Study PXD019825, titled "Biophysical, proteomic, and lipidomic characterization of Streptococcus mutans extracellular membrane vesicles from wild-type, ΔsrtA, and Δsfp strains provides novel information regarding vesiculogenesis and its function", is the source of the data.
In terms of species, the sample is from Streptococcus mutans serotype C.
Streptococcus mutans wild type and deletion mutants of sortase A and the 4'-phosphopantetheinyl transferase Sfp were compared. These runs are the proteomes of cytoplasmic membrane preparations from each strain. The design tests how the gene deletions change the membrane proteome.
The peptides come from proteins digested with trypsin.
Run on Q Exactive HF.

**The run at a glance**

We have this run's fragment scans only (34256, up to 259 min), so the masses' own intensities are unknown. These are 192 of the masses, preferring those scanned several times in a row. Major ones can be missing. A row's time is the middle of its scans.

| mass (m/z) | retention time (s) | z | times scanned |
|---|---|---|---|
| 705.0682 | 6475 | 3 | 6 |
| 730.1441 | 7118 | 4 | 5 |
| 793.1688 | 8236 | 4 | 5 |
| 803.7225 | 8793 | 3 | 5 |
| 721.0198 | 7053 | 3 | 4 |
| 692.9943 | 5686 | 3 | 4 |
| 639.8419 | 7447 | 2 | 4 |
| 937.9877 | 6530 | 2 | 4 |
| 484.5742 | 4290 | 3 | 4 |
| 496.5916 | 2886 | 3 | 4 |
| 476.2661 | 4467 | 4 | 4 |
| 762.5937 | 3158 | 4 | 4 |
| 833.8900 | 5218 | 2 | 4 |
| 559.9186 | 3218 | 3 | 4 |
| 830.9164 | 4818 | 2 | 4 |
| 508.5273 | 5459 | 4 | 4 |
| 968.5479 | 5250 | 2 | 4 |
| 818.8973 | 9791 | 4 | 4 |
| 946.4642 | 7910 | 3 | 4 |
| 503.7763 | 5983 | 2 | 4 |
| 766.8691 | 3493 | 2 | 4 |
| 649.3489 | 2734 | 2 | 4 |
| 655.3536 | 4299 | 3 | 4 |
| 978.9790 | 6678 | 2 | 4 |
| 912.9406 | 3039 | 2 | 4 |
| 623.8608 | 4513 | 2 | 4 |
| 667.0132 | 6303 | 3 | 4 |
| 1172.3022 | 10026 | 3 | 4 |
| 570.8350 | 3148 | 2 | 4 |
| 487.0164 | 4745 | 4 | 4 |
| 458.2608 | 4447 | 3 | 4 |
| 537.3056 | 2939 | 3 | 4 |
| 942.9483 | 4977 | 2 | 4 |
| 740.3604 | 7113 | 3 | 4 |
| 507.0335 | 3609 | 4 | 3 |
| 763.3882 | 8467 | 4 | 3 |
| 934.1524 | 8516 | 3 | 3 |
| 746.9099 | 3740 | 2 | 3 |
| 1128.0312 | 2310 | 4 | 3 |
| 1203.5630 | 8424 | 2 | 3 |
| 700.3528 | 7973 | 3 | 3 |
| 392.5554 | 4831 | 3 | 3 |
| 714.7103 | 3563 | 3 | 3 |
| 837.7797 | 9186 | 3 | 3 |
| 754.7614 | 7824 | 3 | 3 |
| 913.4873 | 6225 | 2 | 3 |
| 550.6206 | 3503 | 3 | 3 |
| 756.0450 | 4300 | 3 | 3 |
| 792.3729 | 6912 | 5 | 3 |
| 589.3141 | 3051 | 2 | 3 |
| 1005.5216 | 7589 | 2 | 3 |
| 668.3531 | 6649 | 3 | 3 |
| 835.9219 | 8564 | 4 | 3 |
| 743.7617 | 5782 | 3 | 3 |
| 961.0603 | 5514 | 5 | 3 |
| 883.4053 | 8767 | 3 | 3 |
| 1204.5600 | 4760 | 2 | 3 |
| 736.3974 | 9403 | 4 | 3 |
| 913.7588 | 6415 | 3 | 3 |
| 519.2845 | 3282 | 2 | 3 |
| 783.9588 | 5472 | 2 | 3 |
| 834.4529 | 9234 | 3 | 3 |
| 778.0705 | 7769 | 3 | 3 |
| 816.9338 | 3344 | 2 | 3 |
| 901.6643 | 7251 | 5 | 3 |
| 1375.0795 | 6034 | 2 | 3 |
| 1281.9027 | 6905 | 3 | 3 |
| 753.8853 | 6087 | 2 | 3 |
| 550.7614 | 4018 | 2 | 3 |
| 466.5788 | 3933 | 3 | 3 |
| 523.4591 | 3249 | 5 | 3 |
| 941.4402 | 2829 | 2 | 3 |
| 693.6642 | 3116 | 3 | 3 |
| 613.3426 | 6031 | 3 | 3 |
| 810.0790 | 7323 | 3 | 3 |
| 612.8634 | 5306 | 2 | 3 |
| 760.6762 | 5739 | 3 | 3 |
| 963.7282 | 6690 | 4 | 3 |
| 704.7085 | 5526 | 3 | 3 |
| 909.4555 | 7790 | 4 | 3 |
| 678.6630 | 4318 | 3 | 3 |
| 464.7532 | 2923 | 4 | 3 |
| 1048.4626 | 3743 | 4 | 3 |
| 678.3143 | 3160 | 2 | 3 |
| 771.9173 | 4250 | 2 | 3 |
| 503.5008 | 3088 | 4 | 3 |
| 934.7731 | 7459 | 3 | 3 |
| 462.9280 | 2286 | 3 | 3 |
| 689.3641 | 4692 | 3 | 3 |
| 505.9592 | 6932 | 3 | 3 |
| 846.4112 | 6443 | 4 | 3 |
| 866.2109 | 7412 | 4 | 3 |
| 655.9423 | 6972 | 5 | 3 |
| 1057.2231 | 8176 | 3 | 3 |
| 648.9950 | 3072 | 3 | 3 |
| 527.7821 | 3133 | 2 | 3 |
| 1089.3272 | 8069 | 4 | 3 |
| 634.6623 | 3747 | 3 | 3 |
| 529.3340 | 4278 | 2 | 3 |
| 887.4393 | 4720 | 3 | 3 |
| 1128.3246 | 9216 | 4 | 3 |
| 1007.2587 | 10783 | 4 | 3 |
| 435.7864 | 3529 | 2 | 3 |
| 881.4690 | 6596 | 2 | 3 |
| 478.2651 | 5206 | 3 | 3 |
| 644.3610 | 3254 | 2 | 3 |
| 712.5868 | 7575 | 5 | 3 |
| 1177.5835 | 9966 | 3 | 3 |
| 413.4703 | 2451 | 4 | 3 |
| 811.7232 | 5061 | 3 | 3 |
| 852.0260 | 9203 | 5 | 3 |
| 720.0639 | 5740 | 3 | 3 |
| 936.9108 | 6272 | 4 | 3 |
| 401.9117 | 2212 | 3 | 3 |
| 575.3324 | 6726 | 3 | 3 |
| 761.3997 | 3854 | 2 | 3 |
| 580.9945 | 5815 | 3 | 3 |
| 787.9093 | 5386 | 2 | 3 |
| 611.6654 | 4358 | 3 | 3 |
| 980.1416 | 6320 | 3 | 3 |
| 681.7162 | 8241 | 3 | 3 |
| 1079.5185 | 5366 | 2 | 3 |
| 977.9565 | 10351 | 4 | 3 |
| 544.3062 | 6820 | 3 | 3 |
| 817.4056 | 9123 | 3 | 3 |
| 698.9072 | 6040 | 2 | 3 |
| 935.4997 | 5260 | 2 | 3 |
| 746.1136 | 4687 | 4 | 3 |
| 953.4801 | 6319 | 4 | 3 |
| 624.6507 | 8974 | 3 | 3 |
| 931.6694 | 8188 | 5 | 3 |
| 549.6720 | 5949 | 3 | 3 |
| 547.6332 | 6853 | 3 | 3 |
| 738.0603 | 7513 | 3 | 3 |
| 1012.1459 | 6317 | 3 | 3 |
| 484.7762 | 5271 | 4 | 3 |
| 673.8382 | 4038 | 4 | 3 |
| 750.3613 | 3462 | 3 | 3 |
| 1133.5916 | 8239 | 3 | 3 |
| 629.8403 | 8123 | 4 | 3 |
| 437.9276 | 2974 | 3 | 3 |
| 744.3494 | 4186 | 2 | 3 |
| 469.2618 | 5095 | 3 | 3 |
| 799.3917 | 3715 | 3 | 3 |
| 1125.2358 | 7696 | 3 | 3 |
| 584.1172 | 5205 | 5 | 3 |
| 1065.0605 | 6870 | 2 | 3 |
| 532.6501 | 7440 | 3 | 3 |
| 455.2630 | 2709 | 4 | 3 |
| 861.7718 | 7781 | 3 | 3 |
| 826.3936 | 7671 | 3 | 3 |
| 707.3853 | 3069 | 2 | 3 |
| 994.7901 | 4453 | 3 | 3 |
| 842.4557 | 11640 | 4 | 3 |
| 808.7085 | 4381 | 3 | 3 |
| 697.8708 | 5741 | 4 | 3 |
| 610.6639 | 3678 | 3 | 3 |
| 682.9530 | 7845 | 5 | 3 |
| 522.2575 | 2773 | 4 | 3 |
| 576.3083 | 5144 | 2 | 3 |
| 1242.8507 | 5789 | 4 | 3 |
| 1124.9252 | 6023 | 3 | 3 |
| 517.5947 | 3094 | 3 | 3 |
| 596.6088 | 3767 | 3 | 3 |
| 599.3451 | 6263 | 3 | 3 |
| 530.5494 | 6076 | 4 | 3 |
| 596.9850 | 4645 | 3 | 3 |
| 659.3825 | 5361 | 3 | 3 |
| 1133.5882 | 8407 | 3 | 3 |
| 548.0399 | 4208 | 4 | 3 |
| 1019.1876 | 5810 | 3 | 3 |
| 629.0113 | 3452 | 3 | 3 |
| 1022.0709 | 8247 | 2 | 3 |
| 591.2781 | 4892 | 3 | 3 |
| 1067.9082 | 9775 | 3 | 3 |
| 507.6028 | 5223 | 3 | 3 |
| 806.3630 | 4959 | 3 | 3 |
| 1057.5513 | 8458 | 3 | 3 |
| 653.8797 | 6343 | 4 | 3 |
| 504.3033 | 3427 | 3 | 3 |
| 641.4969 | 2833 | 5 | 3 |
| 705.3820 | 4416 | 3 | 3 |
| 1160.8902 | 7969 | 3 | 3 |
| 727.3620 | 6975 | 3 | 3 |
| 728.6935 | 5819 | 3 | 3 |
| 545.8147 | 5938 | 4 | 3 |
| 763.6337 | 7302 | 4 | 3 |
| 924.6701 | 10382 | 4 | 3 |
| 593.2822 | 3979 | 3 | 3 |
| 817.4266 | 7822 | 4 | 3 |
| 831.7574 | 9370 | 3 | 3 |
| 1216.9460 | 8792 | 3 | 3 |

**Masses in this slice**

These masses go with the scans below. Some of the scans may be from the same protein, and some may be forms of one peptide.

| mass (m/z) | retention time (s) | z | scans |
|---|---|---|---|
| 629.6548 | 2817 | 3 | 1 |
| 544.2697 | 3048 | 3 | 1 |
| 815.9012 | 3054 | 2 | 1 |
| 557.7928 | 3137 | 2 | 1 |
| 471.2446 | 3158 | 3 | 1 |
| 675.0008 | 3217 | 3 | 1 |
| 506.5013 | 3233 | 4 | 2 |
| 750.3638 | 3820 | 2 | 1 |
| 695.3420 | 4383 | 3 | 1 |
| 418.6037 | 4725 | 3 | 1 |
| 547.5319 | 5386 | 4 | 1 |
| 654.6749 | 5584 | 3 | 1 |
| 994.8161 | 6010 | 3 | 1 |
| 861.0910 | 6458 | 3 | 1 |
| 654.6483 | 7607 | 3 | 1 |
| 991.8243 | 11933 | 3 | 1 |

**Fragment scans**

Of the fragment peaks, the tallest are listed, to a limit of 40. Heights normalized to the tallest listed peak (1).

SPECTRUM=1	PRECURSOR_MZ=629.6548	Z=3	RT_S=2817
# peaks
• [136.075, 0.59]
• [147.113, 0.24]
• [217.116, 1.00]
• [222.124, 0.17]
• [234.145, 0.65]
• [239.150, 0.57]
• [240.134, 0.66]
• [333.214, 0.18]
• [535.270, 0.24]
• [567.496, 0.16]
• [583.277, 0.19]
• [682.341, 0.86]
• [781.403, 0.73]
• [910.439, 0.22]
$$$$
Putative IDs:
1. QKLSDKYNEVFSDVSK: high
From: CRISPR-associated endonuclease Cas9 (cas9, Q8DTE3)
Peak assignments: 136.075 -> Y immonium; 147.113 -> y1; 217.116 -> y2-NH3; 234.145 -> y2; 239.150 -> b2-H2O; 240.134 -> b2-NH3; 333.214 -> y3; 535.270 -> y5; 682.341 -> y6; 781.403 -> y7

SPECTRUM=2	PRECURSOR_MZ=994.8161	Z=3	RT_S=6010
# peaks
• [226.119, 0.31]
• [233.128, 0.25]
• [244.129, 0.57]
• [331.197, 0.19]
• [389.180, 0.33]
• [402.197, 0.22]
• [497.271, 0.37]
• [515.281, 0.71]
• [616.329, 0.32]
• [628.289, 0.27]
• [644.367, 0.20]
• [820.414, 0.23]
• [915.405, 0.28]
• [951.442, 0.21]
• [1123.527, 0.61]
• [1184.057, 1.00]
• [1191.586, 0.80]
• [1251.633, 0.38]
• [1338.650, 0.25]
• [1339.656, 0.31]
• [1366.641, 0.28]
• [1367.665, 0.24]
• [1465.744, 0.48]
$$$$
Putative IDs:
1. SADKITPWNFDEIVDKESSAEAFINR: high
From: CRISPR-associated endonuclease Cas9 (cas9, Q8DTE3)
Peak assignments: 244.129 -> int DK; 402.197 -> b4; 497.271 -> b5-H2O; 515.281 -> b5; 616.329 -> b6; 1123.527 -> y10; 1184.057 -> y20++; 1251.633 -> y11; 1338.650 -> b24-H2O++; 1366.641 -> y12; 1465.744 -> y13

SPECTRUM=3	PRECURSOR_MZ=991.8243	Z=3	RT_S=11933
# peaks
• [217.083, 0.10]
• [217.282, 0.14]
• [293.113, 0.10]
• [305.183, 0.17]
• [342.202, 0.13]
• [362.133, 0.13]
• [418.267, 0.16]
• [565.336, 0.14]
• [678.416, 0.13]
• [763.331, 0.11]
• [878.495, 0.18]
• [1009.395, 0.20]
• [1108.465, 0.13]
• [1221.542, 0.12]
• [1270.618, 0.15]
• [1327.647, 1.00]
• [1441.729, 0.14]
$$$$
Putative IDs:
1. DTYEEELEVLLAQIGDNYAELFLSAK: high
From: CRISPR-associated endonuclease Cas9 (cas9, Q8DTE3)
Peak assignments: 217.083 -> b2; 293.113 -> int YE; 305.183 -> y3; 342.202 -> int LEV; 362.133 -> b3-H2O; 418.267 -> y4; 565.336 -> y5; 678.416 -> y6; 878.495 -> y8; 1009.395 -> b8; 1108.465 -> b9; 1221.542 -> b10; 1270.618 -> y11; 1327.647 -> y12

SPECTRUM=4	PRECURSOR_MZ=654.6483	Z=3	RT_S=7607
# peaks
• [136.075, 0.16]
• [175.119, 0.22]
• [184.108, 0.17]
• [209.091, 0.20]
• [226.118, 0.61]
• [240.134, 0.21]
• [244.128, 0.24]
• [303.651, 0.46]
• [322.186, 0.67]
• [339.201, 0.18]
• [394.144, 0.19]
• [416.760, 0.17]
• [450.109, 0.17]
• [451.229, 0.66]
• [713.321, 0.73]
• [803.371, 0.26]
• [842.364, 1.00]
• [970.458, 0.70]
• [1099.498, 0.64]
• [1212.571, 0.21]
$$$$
Putative IDs:
1. DKLMDFLEKEFDEFR: very high
From: CRISPR-associated endonuclease Cas9 (cas9, Q8DTE3)
Peak assignments: 175.119 -> y1; 226.118 -> y3++; 244.128 -> b2; 322.186 -> y2; 339.201 -> b3-H2O; 394.144 -> int MDF; 451.229 -> y3; 713.321 -> y5; 803.371 -> y12++; 842.364 -> y6; 970.458 -> y7; 1099.498 -> y8; 1212.571 -> y9

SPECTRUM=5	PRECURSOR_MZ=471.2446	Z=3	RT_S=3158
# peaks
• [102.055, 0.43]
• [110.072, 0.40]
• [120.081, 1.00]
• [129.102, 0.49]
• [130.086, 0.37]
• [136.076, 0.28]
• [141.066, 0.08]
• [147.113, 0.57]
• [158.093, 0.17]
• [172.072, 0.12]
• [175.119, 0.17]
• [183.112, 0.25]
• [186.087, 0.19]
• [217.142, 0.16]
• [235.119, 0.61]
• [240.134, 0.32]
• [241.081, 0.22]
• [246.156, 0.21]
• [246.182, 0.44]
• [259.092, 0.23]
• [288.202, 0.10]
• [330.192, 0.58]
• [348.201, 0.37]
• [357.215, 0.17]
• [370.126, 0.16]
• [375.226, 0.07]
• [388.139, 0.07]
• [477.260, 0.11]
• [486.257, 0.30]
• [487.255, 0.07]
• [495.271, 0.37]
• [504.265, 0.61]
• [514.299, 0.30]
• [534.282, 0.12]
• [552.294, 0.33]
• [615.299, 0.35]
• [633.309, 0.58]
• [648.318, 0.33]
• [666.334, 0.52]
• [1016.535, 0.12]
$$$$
Putative IDs:
1. HPIFGNLEEEVK: very high
From: CRISPR-associated endonuclease Cas9 (cas9, Q8DTE3)
Peak assignments: 102.055 -> E immonium; 110.072 -> H immonium; 120.081 -> F immonium; 129.102 -> y1-H2O; 130.086 -> y1-NH3; 147.113 -> y1; 172.072 -> int GN; 235.119 -> b2; 241.081 -> int EE-H2O; 246.182 -> y2; 259.092 -> int EE; 330.192 -> b3-H2O; 348.201 -> b3; 357.215 -> y3-H2O; 375.226 -> y3; 477.260 -> b4-H2O; 486.257 -> y4-H2O; 495.271 -> b4; 504.265 -> y4; 534.282 -> b5-H2O; 552.294 -> b5; 615.299 -> y5-H2O; 633.309 -> y5; 648.318 -> b6-H2O; 666.334 -> b6

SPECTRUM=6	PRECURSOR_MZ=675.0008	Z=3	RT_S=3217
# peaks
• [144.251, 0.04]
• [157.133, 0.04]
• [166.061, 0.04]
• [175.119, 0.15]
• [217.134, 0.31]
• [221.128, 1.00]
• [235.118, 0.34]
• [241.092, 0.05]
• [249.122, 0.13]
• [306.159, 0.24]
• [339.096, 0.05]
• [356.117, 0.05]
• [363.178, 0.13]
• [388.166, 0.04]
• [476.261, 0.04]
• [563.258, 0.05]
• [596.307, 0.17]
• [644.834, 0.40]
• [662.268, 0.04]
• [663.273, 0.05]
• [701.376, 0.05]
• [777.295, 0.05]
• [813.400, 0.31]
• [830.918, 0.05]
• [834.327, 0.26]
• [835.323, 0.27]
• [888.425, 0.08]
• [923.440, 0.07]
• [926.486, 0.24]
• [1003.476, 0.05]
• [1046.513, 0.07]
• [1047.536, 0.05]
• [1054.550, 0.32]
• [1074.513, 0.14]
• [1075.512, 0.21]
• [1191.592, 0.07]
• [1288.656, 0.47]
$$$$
Putative IDs:
1. TFDNGSIPHQIHLQEMR: very high
From: CRISPR-associated endonuclease Cas9 (cas9, Q8DTE3)
Peak assignments: 175.119 -> y1; 221.128 -> a2; 235.118 -> int PH; 249.122 -> b2; 306.159 -> y2; 363.178 -> int PHQ; 476.261 -> int IPHQ; 563.258 -> y4; 596.307 -> y9++; 644.834 -> y10++; 701.376 -> y11++; 813.400 -> y6; 926.486 -> y7; 1054.550 -> y8; 1191.592 -> y9; 1288.656 -> y10

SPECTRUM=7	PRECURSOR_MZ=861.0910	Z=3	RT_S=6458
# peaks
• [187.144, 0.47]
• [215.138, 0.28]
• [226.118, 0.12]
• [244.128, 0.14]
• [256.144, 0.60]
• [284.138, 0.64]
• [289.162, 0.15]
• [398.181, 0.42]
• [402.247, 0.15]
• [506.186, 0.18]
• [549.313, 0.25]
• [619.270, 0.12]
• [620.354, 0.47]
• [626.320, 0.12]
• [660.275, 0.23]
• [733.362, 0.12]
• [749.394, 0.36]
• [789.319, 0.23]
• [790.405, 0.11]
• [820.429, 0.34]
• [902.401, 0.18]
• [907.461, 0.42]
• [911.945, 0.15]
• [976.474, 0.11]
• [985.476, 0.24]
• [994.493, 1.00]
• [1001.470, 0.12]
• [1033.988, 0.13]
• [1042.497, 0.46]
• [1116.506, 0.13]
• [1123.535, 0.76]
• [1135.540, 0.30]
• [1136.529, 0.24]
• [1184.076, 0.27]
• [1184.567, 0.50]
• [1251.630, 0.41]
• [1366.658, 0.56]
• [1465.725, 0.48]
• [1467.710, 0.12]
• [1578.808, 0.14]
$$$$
Compared with scan 2, the neutral mass is about 401.18 Da lighter. The peaks in common include that scan's y10, y11, y12 and y13.
Putative IDs:
1. ITPWNFDEIVDKESSAEAFINR: very high
From: CRISPR-associated endonuclease Cas9 (cas9, Q8DTE3)
Peak assignments: 187.144 -> a2; 215.138 -> b2; 244.128 -> int DK; 256.144 -> int PW-CO; 284.138 -> int PW; 289.162 -> y2; 398.181 -> int PWN; 402.247 -> y3; 506.186 -> int NFDE; 549.313 -> y4; 620.354 -> y5; 626.320 -> y11++; 660.275 -> int PWNFD; 733.362 -> y13++; 749.394 -> y6; 789.319 -> int PWNFDE; 820.429 -> y7; 907.461 -> y8; 911.945 -> y16++; 976.474 -> y9-H2O; 985.476 -> y17++; 994.493 -> y9; 1033.988 -> y18-NH3++; 1042.497 -> y18++; 1123.535 -> y10; 1135.540 -> y19++; 1251.630 -> y11; 1366.658 -> y12; 1465.725 -> y13; 1578.808 -> y14

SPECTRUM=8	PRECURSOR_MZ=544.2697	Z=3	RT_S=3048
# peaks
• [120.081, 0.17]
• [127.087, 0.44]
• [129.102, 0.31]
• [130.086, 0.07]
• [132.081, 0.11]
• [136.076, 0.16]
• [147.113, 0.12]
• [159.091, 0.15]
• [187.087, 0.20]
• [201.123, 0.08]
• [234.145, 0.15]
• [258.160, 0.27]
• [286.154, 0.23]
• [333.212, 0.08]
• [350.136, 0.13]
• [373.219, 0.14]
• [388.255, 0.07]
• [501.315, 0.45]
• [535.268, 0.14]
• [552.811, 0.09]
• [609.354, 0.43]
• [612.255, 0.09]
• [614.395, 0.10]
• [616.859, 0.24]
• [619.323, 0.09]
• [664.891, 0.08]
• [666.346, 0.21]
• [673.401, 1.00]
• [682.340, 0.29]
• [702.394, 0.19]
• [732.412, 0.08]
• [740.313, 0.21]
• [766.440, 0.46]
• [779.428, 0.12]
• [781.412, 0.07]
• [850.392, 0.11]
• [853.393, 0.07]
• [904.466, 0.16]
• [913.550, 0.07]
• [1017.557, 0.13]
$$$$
Relative to scan 1, this peptide measures about 256.16 Da lighter. The peaks in common include that scan's y1, y2, y3, y5, y6 and y7.
Putative IDs:
1. LSDKYNEVFSDVSK: very high
From: CRISPR-associated endonuclease Cas9 (cas9, Q8DTE3)
Peak assignments: 120.081 -> F immonium; 129.102 -> y1-H2O; 130.086 -> y1-NH3; 136.076 -> Y immonium; 147.113 -> y1; 201.123 -> b2; 234.145 -> y2; 333.212 -> y3; 535.268 -> y5; 682.340 -> y6; 781.412 -> y7; 850.392 -> b7

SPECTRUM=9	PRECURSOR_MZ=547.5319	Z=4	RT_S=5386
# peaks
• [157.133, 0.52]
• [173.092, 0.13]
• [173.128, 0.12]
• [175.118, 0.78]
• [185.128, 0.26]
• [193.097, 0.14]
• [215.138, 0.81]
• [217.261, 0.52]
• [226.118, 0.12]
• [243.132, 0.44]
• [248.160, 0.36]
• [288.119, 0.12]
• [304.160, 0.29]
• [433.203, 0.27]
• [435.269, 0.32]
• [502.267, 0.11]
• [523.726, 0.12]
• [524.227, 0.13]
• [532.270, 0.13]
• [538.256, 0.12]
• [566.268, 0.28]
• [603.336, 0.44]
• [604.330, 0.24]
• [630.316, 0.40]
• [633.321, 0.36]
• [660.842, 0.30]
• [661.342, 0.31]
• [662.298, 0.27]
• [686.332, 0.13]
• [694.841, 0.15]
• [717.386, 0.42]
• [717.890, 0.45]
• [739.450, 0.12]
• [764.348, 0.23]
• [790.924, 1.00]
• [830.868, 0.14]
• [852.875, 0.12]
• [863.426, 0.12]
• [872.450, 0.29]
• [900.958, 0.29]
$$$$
Putative IDs:
1. IEGSGYFLDKIEREDFLR: very high
From: CRISPR-associated endonuclease Cas9 (cas9, Q8DTE3)
Peak assignments: 175.118 -> y1; 215.138 -> a2; 243.132 -> b2; 435.269 -> y3; 603.336 -> y9++; 660.842 -> y10++; 661.342 -> y10++ isotope; 717.386 -> y11++; 717.890 -> y11++ isotope; 790.924 -> y12++; 872.450 -> y13++; 900.958 -> y14++

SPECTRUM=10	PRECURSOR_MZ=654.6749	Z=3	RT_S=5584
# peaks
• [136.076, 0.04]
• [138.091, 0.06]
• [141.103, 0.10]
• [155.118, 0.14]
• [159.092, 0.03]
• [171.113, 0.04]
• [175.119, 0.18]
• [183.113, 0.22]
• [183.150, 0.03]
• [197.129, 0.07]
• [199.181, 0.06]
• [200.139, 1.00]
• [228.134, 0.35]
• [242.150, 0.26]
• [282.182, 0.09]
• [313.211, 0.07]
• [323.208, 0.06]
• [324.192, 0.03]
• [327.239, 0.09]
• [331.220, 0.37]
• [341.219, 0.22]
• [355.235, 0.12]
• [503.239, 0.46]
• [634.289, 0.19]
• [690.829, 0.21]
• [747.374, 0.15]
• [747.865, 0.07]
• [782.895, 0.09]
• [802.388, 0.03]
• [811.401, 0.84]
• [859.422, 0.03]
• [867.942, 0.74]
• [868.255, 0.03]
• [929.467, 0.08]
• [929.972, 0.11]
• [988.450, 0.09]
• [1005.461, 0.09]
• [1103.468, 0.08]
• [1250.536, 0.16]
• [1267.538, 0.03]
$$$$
Putative IDs:
1. NLLGALLFDSGNTAEDRR: very high
From: CRISPR-associated endonuclease Cas9 (cas9, Q8DTE3)
Peak assignments: 171.113 -> int LG; 175.119 -> y1; 200.139 -> a2; 228.134 -> b2; 242.150 -> int LGA; 313.211 -> y2-H2O; 323.208 -> b3-H2O; 324.192 -> b3-NH3; 331.220 -> y2; 341.219 -> b3; 355.235 -> int LLGA; 503.239 -> y9++; 634.289 -> y11++; 690.829 -> y12++; 747.374 -> y6; 782.895 -> y14++; 802.388 -> y15-H2O++; 811.401 -> y15++; 859.422 -> y16-NH3++; 867.942 -> y16++; 988.450 -> y9-NH3; 1103.468 -> y10-NH3; 1250.536 -> y11-NH3

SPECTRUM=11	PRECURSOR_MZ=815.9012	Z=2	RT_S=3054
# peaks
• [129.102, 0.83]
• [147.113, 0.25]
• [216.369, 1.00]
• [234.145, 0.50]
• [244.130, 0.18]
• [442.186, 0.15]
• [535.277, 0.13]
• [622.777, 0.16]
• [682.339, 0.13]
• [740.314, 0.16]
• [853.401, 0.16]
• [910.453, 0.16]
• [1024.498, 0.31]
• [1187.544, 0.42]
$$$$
Same neutral mass as scan 8, at another charge and at about the same time. Recurring here: scan 8's y1, y2, y5 and y6.
Putative IDs:
1. LSDKYNEVFSDVSK: very high
From: CRISPR-associated endonuclease Cas9 (cas9, Q8DTE3)
Peak assignments: 129.102 -> y1-H2O; 147.113 -> y1; 234.145 -> y2; 244.130 -> int DK; 535.277 -> y5; 682.339 -> y6; 910.453 -> y8; 1024.498 -> y9; 1187.544 -> y10

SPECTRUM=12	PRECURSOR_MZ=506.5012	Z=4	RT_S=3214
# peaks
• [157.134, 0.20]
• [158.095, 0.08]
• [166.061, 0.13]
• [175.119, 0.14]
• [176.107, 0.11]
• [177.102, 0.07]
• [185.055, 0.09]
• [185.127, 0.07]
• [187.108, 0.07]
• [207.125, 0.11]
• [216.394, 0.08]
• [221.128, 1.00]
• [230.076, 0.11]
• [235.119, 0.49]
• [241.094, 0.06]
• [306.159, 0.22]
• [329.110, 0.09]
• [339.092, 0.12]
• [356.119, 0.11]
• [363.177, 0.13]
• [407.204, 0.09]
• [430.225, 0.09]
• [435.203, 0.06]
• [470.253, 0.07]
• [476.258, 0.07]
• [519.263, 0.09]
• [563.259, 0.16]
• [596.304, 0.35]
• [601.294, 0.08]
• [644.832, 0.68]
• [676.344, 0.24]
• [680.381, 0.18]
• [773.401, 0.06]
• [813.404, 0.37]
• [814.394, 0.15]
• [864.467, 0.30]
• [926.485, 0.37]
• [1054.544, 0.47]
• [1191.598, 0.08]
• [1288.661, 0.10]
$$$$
The same neutral mass as scan 6, in a different charge state and at about the same time. The peaks in common include scan 6's y4, y6, y7, y8, y9, y9++, y10 and y10++.
Putative IDs:
1. TFDNGSIPHQIHLQEMR: very high
From: CRISPR-associated endonuclease Cas9 (cas9, Q8DTE3)
Peak assignments: 158.095 -> y1-NH3; 175.119 -> y1; 207.125 -> int PH-CO; 221.128 -> a2; 230.076 -> int DN; 235.119 -> int PH; 306.159 -> y2; 363.177 -> int PHQ; 407.204 -> y6++; 430.225 -> y10+++; 435.203 -> y3; 476.258 -> int IPHQ; 519.263 -> y8-NH3++; 563.259 -> y4; 596.304 -> y9++; 644.832 -> y10++; 676.344 -> y5; 773.401 -> y13++; 813.404 -> y6; 926.485 -> y7; 1054.544 -> y8; 1191.598 -> y9; 1288.661 -> y10

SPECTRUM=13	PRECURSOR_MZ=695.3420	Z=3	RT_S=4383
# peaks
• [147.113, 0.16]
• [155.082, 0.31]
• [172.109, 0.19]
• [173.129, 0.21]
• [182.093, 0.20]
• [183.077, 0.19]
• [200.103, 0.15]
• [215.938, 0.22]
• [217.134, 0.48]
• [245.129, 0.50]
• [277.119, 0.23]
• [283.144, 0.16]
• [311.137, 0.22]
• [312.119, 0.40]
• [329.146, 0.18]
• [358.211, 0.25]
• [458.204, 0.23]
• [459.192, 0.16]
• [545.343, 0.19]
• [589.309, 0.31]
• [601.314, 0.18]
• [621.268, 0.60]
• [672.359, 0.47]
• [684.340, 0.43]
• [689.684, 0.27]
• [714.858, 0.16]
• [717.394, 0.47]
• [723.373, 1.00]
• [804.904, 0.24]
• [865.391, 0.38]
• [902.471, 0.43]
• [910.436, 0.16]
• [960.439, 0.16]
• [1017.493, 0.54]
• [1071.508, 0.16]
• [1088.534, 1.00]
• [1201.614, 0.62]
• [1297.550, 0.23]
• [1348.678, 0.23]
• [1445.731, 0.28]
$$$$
Putative IDs:
1. QAEFYPFLADNQDRIEK: very high
From: CRISPR-associated endonuclease Cas9 (cas9, Q8DTE3)
Peak assignments: 147.113 -> y1; 172.109 -> a2; 182.093 -> b2-H2O; 183.077 -> b2-NH3; 200.103 -> b2; 217.134 -> int PF-CO; 245.129 -> int PF; 277.119 -> int EF; 311.137 -> b3-H2O; 312.119 -> b3-NH3; 329.146 -> b3; 358.211 -> int PFL; 458.204 -> b4-H2O; 459.192 -> b4-NH3; 545.343 -> y4; 601.314 -> y10++; 621.268 -> b5-H2O; 714.858 -> y12-NH3++; 723.373 -> y12++; 804.904 -> y13++; 865.391 -> b7-H2O; 902.471 -> y7; 1017.493 -> y8; 1071.508 -> y9-NH3; 1088.534 -> y9; 1201.614 -> y10; 1348.678 -> y11; 1445.731 -> y12

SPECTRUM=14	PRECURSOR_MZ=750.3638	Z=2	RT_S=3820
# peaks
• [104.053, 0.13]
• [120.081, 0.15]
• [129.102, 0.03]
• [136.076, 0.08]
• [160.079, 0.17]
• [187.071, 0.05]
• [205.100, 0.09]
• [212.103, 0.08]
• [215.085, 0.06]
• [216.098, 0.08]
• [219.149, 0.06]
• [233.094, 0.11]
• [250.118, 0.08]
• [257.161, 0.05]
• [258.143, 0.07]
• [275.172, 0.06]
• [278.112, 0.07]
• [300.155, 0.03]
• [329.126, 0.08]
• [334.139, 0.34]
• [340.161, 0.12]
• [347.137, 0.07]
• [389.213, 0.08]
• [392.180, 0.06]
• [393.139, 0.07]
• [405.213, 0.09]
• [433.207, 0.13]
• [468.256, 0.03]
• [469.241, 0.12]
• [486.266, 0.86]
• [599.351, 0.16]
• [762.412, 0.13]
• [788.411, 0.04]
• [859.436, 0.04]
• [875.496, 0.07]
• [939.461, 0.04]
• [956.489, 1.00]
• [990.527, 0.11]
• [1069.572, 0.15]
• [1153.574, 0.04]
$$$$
Putative IDs:
1. MTNYDLYLPNQK: very high
From: CRISPR-associated endonuclease Cas9 (cas9, Q8DTE3)
Peak assignments: 104.053 -> M immonium; 129.102 -> y1-H2O; 136.076 -> Y immonium; 205.100 -> a2; 212.103 -> int PN; 215.085 -> b2-H2O; 216.098 -> int TN; 233.094 -> b2; 250.118 -> int NY-CO; 257.161 -> y2-H2O; 258.143 -> y2-NH3; 275.172 -> y2; 278.112 -> int NY; 329.126 -> b3-H2O; 340.161 -> int PNQ; 347.137 -> b3; 389.213 -> y3; 392.180 -> int YDL; 393.139 -> int NYD; 468.256 -> y4-H2O; 469.241 -> y4-NH3; 486.266 -> y4; 599.351 -> y5; 762.412 -> y6; 875.496 -> y7; 990.527 -> y8; 1153.574 -> y9

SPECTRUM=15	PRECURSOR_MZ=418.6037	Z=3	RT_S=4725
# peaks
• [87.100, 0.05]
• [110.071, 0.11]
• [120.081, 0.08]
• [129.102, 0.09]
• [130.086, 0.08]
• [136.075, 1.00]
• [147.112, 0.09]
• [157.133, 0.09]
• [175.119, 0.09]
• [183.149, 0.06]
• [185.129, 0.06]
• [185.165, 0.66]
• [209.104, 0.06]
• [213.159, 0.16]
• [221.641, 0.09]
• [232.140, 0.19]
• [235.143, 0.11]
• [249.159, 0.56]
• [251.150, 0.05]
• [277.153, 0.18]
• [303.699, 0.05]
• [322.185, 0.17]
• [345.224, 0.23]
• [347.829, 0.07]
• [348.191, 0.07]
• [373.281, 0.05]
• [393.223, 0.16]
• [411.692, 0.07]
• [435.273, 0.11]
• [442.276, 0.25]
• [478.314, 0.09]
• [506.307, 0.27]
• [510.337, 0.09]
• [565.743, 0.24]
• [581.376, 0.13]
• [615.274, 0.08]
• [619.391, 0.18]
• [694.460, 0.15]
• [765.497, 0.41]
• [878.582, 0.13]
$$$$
Putative IDs:
1. LVYLALAHIIK: very high
From: CRISPR-associated endonuclease Cas9 (cas9, Q8DTE3)
Peak assignments: 110.071 -> H immonium; 129.102 -> y1-H2O; 130.086 -> y1-NH3; 136.075 -> Y immonium; 147.112 -> y1; 157.133 -> int LA-CO; 185.129 -> int LA; 185.165 -> a2; 209.104 -> int AH; 213.159 -> b2; 249.159 -> int YL-CO; 251.150 -> int HI; 277.153 -> int YL; 322.185 -> int LAH; 348.191 -> int YLA; 373.281 -> y3; 393.223 -> int ALAH; 435.273 -> int LAHI; 510.337 -> y4; 581.376 -> y5; 694.460 -> y6; 765.497 -> y7; 878.582 -> y8

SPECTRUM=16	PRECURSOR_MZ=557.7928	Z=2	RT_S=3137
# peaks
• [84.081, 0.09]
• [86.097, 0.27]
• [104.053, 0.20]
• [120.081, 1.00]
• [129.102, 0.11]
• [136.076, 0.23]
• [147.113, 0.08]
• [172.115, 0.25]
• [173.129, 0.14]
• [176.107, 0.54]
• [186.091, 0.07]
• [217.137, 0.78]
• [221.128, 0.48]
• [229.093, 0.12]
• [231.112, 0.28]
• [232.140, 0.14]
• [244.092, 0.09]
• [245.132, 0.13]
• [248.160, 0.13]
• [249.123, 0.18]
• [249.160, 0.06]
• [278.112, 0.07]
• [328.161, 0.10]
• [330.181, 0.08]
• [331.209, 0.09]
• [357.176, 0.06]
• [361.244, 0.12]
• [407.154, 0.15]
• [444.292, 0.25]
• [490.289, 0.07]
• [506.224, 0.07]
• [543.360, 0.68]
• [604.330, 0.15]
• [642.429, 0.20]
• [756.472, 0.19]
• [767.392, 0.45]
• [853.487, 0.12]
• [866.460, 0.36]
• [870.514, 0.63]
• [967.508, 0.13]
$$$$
Putative IDs:
1. FTVYNELTK: very high
From: CRISPR-associated endonuclease Cas9 (cas9, Q8DTE3)
Peak assignments: 84.081 -> K-NH3 immonium; 86.097 -> L/I immonium; 120.081 -> F immonium; 129.102 -> y1-H2O; 136.076 -> Y immonium; 147.113 -> y1; 221.128 -> a2; 231.112 -> b2-H2O; 244.092 -> int NE; 248.160 -> y2; 249.123 -> b2; 278.112 -> int YN; 330.181 -> b3-H2O; 357.176 -> int NEL; 361.244 -> y3; 407.154 -> int YNE; 490.289 -> y4; 506.224 -> int VYNE; 604.330 -> y5; 767.392 -> y6; 866.460 -> y7; 967.508 -> y8
Another precursor seems to contribute: MINNVVLVGR/2 at m/z 557.82, with 232.140 -> y2; 245.132 -> b2; 331.209 -> y3; 444.292 -> y4; 543.360 -> y5; 642.429 -> y6; 756.472 -> y7; 870.514 -> y8

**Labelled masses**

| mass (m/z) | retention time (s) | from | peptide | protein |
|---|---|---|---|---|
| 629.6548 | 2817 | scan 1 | QKLSDKYNEVFSDVSK | cas9 |
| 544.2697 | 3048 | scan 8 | LSDKYNEVFSDVSK | cas9 |
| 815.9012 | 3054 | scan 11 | LSDKYNEVFSDVSK | cas9 |
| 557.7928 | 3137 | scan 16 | FTVYNELTK | cas9 |
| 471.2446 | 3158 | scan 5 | HPIFGNLEEEVK | cas9 |
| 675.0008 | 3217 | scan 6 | TFDNGSIPHQIHLQEMR | cas9 |
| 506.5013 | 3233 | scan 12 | TFDNGSIPHQIHLQEMR | cas9 |
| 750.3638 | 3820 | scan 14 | MTNYDLYLPNQK | cas9 |
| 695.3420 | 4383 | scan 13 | QAEFYPFLADNQDRIEK | cas9 |
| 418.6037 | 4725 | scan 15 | LVYLALAHIIK | cas9 |
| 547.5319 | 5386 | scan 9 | IEGSGYFLDKIEREDFLR | cas9 |
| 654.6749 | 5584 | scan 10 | NLLGALLFDSGNTAEDRR | cas9 |
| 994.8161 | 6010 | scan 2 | SADKITPWNFDEIVDKESSAEAFINR | cas9 |
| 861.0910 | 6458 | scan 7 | ITPWNFDEIVDKESSAEAFINR | cas9 |
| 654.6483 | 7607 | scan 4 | DKLMDFLEKEFDEFR | cas9 |
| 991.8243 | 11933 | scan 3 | DTYEEELEVLLAQIGDNYAELFLSAK | cas9 |

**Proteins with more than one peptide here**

- Scans 1, 2, 3, 4, 5, 6, 7, 8, 9, 10, 11, 12, 13, 14, 15 and 16: 14 peptides of CRISPR-associated endonuclease Cas9 (cas9, Q8DTE3). These scans cover residues 46-63, 116-127, 153-163, 269-294, 341-356, 383-400, 404-420, 426-442, 469-506, 518-526 and 561-575 of its 1345 residues.